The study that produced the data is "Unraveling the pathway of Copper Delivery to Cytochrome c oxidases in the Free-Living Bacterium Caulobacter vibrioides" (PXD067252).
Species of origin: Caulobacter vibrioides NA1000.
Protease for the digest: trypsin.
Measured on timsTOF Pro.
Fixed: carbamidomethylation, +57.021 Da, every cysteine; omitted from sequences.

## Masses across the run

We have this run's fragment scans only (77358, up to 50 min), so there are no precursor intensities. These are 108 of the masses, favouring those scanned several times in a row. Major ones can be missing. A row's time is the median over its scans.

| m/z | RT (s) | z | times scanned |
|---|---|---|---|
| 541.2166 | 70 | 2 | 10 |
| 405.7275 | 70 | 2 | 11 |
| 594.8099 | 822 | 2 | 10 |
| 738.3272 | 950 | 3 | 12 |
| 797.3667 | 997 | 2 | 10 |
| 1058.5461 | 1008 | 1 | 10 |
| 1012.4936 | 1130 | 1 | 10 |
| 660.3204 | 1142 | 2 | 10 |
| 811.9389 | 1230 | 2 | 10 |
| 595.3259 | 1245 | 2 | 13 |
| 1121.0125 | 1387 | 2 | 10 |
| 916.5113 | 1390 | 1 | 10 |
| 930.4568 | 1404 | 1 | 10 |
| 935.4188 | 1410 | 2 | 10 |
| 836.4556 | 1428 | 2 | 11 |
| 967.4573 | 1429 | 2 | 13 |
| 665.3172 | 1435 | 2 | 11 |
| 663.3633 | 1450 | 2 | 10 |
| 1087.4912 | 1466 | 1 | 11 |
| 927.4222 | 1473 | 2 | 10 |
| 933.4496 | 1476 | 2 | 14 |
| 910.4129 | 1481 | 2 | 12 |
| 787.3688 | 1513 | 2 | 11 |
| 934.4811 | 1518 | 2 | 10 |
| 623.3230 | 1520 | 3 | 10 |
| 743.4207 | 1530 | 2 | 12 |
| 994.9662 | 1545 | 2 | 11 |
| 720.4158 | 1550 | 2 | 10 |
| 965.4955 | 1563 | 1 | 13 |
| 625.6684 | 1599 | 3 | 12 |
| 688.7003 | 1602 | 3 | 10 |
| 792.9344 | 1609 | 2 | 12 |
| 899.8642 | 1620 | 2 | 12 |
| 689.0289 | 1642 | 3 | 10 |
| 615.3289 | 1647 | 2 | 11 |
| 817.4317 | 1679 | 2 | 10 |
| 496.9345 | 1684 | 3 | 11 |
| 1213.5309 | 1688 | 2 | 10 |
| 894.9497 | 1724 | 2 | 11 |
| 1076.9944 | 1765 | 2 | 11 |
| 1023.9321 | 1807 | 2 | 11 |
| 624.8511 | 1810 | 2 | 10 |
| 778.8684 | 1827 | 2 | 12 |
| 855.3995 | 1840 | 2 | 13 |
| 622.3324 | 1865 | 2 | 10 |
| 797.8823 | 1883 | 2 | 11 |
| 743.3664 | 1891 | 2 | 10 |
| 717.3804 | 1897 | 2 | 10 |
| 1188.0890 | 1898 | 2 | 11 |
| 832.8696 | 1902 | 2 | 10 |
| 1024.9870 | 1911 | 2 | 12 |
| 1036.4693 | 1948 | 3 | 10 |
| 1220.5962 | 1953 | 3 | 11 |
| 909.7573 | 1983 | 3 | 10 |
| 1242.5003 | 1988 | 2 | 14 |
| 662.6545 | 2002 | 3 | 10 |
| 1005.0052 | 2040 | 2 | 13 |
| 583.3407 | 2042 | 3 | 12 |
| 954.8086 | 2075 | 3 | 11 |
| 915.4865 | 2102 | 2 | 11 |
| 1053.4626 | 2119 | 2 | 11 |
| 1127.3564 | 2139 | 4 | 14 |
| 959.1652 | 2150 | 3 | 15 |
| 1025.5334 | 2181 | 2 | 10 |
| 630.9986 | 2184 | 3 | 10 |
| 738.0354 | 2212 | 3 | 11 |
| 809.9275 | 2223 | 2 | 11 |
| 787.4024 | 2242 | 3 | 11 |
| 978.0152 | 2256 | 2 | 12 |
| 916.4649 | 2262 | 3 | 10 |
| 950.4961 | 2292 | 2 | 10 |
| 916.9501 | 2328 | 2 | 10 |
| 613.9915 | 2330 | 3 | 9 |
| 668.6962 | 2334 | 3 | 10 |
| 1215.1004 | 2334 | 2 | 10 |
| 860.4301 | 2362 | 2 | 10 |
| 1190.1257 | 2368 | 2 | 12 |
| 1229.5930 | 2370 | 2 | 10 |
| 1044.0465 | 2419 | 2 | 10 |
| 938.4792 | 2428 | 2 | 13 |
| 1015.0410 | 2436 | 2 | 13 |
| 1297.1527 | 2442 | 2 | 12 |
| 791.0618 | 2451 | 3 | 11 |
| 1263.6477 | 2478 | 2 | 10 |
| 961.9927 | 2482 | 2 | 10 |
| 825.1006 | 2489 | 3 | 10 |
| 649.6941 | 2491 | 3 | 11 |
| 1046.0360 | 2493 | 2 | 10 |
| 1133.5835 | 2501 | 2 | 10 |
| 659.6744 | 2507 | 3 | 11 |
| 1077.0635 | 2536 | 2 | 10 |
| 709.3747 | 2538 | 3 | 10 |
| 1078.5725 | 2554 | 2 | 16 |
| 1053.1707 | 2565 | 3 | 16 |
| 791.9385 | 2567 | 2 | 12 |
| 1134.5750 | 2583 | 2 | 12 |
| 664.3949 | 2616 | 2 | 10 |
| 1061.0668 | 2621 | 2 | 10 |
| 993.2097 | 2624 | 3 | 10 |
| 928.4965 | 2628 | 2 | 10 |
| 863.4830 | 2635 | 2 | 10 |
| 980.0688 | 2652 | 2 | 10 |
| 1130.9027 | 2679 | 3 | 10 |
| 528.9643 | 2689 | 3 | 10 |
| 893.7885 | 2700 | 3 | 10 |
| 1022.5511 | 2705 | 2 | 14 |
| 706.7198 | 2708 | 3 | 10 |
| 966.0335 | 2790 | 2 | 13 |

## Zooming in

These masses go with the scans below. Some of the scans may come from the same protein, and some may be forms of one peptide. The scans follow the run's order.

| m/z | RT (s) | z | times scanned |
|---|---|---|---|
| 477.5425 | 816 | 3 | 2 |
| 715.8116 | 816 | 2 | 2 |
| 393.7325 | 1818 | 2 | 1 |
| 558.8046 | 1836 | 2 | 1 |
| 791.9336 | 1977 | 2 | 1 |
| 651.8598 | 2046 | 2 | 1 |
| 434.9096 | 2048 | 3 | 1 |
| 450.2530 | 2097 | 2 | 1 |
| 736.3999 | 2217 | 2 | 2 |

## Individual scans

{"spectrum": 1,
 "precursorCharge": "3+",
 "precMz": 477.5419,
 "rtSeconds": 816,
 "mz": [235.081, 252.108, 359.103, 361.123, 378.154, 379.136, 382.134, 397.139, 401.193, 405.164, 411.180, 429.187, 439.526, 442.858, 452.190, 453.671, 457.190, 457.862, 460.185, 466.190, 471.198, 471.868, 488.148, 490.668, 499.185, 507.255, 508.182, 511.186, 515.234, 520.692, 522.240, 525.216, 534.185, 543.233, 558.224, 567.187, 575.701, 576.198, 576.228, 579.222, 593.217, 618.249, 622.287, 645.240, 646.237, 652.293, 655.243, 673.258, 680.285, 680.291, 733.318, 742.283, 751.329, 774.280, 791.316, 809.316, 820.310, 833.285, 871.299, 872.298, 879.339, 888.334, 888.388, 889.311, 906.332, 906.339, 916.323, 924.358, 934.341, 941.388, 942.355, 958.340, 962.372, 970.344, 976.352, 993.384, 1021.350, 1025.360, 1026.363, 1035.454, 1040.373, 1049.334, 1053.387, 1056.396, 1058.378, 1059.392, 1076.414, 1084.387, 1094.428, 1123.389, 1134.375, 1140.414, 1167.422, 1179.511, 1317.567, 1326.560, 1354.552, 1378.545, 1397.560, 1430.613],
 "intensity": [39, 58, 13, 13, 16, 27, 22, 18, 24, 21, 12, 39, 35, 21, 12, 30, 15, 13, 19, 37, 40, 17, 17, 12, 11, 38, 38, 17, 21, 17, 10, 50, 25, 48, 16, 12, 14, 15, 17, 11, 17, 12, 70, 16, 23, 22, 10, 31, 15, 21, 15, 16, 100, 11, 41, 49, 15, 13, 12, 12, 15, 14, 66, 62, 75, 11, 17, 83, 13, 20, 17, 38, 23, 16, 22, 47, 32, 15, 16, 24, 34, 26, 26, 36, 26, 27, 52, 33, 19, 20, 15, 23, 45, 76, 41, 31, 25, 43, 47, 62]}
Match: NHGSFHEDCTVK
Probability: 99%
From: NADPH-dependent 7-cyano-7-deazaguanine reductase (queF, B8H0X4)
Explained peaks:
751.329  y6
924.358  b8
1179.511  y10
622.287  y5
888.388  y7
1430.613  precursor
252.108  b2
525.216  b5-H2O
543.233  b5
1167.422  b10-H2O
791.316  b7-H2O
235.081  b2-NH3
429.187  int. HGSF
507.255  y4
1056.396  a9
439.526  y11^3
1084.387  b9
453.671  b8-H2O^2
379.136  b4-NH3
534.185  b9-NH3^2
1035.454  y8
382.134  int. HED
652.293  a6
680.291  b6
405.164  b7^2
515.234  a5
471.868  precursor-NH3^3
593.217  b10^2
378.154  b4-H2O
733.318  y6-H2O
906.339  b8-H2O

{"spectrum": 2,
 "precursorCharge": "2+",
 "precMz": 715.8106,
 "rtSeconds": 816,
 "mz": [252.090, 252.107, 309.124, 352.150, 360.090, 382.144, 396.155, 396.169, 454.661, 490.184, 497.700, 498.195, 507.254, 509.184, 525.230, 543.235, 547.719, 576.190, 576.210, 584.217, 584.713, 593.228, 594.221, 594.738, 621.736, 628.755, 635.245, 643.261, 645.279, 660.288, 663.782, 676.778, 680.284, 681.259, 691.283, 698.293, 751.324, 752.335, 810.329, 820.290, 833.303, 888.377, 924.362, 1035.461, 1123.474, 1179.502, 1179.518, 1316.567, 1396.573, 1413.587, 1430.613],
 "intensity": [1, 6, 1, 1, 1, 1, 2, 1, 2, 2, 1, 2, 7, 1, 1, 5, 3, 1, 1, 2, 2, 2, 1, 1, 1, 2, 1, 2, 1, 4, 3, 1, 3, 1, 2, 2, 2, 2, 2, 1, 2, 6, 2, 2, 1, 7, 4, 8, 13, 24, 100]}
Same neutral mass as scan 1, at another charge and at about the same time. Recurring here: scan 1's b6, b8, b10^2, y4, y6, y7, y8 and y10.
Match: NHGSFHEDCTVK
Probability: 99%
From: NADPH-dependent 7-cyano-7-deazaguanine reductase (queF, B8H0X4)
Explained peaks:
1430.613  precursor
1316.567  y11
507.254  y4
888.377  y7
252.107  b2
543.235  b5
1179.518  y10
680.284  b6
1035.461  y8
584.713  b10-NH3^2
924.362  b8
593.228  b10^2
584.217  b10-H2O^2
751.324  y6
525.230  b5-H2O
396.169  b4

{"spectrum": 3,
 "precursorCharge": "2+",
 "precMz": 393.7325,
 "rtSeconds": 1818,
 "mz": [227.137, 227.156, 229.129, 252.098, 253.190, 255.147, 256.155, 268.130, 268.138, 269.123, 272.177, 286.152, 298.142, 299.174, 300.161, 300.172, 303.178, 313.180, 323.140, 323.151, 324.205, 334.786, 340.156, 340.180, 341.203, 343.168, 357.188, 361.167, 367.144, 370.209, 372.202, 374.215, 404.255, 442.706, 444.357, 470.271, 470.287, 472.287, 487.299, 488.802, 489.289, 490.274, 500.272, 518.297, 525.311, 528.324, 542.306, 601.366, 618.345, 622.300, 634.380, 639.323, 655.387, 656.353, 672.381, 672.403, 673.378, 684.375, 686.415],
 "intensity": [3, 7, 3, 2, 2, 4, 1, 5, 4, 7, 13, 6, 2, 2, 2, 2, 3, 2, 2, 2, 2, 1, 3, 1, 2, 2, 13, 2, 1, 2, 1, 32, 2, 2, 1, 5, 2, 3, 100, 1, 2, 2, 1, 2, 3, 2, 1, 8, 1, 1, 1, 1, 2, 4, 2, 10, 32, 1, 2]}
Match: unassigned

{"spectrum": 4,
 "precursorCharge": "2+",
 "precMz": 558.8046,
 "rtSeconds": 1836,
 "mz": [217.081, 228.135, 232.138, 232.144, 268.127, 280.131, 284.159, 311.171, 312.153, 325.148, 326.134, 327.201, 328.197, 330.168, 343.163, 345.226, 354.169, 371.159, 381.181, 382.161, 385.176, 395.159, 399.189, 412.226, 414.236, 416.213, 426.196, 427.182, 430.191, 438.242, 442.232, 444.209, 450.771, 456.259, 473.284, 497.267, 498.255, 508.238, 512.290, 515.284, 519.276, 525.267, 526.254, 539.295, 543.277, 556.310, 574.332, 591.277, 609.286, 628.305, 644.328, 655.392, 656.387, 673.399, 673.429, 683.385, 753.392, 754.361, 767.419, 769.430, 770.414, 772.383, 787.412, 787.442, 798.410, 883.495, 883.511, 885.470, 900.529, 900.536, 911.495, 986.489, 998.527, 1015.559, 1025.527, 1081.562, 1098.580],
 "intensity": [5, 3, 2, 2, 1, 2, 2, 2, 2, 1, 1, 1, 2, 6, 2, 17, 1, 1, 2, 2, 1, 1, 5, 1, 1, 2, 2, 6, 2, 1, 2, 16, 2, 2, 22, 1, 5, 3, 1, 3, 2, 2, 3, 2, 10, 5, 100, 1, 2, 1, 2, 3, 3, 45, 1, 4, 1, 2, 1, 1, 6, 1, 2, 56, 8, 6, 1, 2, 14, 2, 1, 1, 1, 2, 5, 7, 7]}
Match: TDLNVTQLGR
Probability: 99%
From: NADPH-dependent 7-cyano-7-deazaguanine reductase (queF, B8H0X4)
Explained peaks:
574.332  y5
787.442  y7
673.399  y6
473.284  y4
345.226  y3
444.209  b4
900.529  y8
543.277  b5
330.168  b3
770.414  y7-NH3
427.182  b4-NH3
883.495  y8-NH3
217.081  b2
526.254  b5-NH3
228.135  int. LN
515.284  a5
655.392  y6-H2O
328.197  y3-NH3
1015.559  y9
343.163  int. DLN
525.267  b5-H2O
232.138  y2
416.213  a4
426.196  b4-H2O
312.153  b3-H2O
450.771  y8^2
644.328  b6
456.259  y4-NH3
885.470  b8
442.232  int. DLNV
998.527  y9-NH3
327.201  int. LNV
769.430  y7-H2O
772.383  b7

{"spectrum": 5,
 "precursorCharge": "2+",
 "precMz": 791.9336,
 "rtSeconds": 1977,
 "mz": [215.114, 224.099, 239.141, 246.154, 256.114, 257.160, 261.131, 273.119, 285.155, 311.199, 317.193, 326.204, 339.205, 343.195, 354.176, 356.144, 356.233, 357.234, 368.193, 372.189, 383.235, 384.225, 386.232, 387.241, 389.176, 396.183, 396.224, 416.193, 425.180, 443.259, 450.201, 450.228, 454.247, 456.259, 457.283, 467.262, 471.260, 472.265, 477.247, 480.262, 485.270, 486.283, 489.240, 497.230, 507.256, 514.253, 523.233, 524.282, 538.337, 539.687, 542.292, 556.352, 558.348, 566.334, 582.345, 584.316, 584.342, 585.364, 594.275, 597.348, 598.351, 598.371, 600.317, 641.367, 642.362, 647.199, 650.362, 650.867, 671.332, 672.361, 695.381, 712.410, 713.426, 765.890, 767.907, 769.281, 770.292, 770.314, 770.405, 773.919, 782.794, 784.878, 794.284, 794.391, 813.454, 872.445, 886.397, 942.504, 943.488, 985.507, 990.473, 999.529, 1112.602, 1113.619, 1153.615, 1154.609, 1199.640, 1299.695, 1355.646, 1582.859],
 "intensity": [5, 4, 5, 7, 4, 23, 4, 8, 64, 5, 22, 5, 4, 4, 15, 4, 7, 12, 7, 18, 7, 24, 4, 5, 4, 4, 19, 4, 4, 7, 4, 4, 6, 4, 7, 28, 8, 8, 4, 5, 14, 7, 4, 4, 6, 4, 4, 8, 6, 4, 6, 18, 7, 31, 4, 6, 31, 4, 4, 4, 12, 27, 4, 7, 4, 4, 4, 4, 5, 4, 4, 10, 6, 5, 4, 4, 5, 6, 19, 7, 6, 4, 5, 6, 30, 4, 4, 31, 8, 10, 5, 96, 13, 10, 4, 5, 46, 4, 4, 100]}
Match: VGGAVSLGETNPALAAR
Probability: 99%
From: Uncharacterized protein (CCNA_03863, A0A0H3CE94)
Explained peaks:
1582.859  precursor
999.529  y10
285.155  b4
1199.640  y12
584.342  b7
942.504  y9
566.334  b7-H2O
813.454  y8
598.371  y6
384.225  b5
257.160  a4
317.193  y3
396.224  int. NPAL
770.405  b9
1112.602  y11
985.507  b11
712.410  y7
471.260  b6
443.259  a6
246.154  y2
641.367  b8
695.381  y7-NH3
600.317  y12^2

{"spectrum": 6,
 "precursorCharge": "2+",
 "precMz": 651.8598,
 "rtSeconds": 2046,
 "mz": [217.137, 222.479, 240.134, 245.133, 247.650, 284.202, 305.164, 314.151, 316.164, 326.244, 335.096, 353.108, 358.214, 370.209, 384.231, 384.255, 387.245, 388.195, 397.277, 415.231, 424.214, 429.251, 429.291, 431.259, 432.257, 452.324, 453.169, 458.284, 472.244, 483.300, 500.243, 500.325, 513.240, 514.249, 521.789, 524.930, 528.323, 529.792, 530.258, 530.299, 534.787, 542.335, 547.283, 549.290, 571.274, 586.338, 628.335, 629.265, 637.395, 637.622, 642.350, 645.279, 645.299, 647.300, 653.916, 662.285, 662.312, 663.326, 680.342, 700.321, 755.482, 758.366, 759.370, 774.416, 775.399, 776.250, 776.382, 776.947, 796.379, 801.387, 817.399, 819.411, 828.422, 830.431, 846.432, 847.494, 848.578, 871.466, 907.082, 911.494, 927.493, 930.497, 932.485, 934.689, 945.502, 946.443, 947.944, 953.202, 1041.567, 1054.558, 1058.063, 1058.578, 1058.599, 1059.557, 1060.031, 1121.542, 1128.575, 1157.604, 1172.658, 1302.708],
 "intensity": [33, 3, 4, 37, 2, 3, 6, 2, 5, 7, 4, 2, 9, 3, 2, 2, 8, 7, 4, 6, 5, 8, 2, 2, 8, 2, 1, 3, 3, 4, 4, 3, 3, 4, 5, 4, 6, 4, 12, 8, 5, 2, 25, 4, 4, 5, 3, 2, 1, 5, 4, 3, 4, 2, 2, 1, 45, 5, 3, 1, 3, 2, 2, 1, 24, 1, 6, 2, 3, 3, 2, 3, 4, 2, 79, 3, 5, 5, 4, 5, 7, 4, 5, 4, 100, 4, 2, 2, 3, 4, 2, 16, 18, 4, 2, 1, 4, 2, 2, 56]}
Match: MLIVALDDREK
Probability: 99%
From: Glutathione-regulated potassium-efflux system protein kefB (kefB, A0A0H3C409)
Explained peaks:
945.502  y8
846.432  y7
1302.708  precursor
662.312  y5
245.133  b2
217.137  a2
547.283  y4
775.399  y6
1058.578  y9
530.258  y4-NH3
358.214  b3
432.257  y3
326.244  int. LIV
388.195  y6^2
927.493  y8-H2O
415.231  y3-NH3
528.323  b5
586.338  y10^2
871.466  b8
529.792  y9^2
828.422  y7-H2O
500.243  int. LDDR
645.279  y5-NH3
500.325  a5
1041.567  y9-NH3
758.366  y6-NH3

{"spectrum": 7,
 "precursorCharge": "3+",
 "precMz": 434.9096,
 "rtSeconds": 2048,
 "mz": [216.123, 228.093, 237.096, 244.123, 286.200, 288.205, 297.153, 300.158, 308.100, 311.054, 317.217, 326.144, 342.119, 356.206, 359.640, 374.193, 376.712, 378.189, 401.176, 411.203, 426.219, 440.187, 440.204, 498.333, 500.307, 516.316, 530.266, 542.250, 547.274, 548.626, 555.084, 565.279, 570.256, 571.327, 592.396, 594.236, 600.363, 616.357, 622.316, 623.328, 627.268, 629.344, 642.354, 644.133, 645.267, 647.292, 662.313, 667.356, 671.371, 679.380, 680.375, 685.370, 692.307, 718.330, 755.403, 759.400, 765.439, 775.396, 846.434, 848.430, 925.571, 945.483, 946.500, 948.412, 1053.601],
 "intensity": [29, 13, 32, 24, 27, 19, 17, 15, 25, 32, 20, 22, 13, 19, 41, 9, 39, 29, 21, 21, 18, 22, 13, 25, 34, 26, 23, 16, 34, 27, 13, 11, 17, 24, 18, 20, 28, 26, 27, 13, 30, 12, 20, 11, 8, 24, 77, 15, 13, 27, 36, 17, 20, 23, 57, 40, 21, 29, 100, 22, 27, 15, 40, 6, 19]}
The same neutral mass as scan 6, at another charge and at about the same time. Shared peaks include scan 6's y5, y6 and y7.
Match: MLIVALDDREK
Probability: 98%
From: Glutathione-regulated potassium-efflux system protein kefB (kefB, A0A0H3C409)
Explained peaks:
846.434  y7
662.313  y5
775.396  y6

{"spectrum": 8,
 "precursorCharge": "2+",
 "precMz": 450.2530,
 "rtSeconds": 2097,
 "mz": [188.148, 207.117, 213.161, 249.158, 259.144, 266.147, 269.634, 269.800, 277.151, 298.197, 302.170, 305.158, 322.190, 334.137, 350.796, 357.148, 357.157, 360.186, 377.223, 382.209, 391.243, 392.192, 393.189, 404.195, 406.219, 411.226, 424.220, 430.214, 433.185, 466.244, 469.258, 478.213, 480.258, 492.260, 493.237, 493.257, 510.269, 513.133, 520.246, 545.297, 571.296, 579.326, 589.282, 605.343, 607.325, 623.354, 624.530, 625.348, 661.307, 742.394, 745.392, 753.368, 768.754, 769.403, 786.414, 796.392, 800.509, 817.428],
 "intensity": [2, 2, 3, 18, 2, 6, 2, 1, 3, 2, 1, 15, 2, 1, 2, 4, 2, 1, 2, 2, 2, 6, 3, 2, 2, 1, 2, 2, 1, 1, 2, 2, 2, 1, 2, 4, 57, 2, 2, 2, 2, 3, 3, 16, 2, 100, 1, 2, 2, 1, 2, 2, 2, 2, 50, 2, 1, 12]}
Match: LYLTSFR
Probability: 99%
From: NADPH-dependent 7-cyano-7-deazaguanine reductase (queF, B8H0X4)
Explained peaks:
623.354  y5
510.269  y4
786.414  y6
249.158  a2
605.343  y5-H2O
305.158  y2-NH3
392.192  y3-NH3
277.151  b2
493.237  y4-NH3
322.190  y2
259.144  b2-H2O
492.260  y4-H2O
302.170  int. LTS

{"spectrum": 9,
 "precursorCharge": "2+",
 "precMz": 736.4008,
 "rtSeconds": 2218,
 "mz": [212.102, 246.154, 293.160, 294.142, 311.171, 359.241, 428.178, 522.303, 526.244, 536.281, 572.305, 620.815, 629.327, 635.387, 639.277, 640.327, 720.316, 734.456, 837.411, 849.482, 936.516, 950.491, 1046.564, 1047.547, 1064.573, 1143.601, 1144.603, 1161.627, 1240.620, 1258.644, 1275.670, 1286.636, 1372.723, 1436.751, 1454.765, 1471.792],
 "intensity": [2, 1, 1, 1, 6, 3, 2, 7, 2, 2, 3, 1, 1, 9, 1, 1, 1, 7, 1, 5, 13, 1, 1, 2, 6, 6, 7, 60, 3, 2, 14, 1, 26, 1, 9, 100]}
Match: VPNPQSDVLYLAR
Probability: 99%
From: NADPH-dependent 7-cyano-7-deazaguanine reductase (queF, B8H0X4)
Explained peaks:
1471.792  precursor
1161.627  y10
1372.723  y12
1275.670  y11
936.516  y8
635.387  y5
522.303  y4
734.456  y6
1144.603  y10-NH3
311.171  b3
1064.573  y9
849.482  y7
359.241  y3
212.102  int. PN
1258.644  y11-NH3
536.281  b5
1047.547  y9-NH3
428.178  int. PQSD
1046.564  y9-H2O
294.142  b3-NH3
629.327  y11-H2O^2
950.491  b9
639.277  int. PNPQSD
293.160  b3-H2O
837.411  b8
640.327  int. PQSDVL
246.154  y2

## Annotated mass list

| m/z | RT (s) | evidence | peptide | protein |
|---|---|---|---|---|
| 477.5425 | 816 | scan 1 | NHGSFHEDCTVK | queF |
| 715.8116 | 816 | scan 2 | NHGSFHEDCTVK | queF |
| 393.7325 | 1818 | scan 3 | unknown | - |
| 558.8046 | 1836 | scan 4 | TDLNVTQLGR | queF |
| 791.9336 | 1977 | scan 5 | VGGAVSLGETNPALAAR | Uncharacterized protein (A0A0H3CE94) |
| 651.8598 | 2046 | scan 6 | MLIVALDDREK | kefB |
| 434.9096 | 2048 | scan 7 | MLIVALDDREK | kefB |
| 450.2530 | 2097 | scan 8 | LYLTSFR | queF |
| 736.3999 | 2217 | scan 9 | VPNPQSDVLYLAR | queF |

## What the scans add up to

- Scans 1, 2, 4, 8 and 9: 4 peptides of NADPH-dependent 7-cyano-7-deazaguanine reductase (queF, B8H0X4). These scans cover residues 2-11, 27-39 and 78-96 of its 151 residues.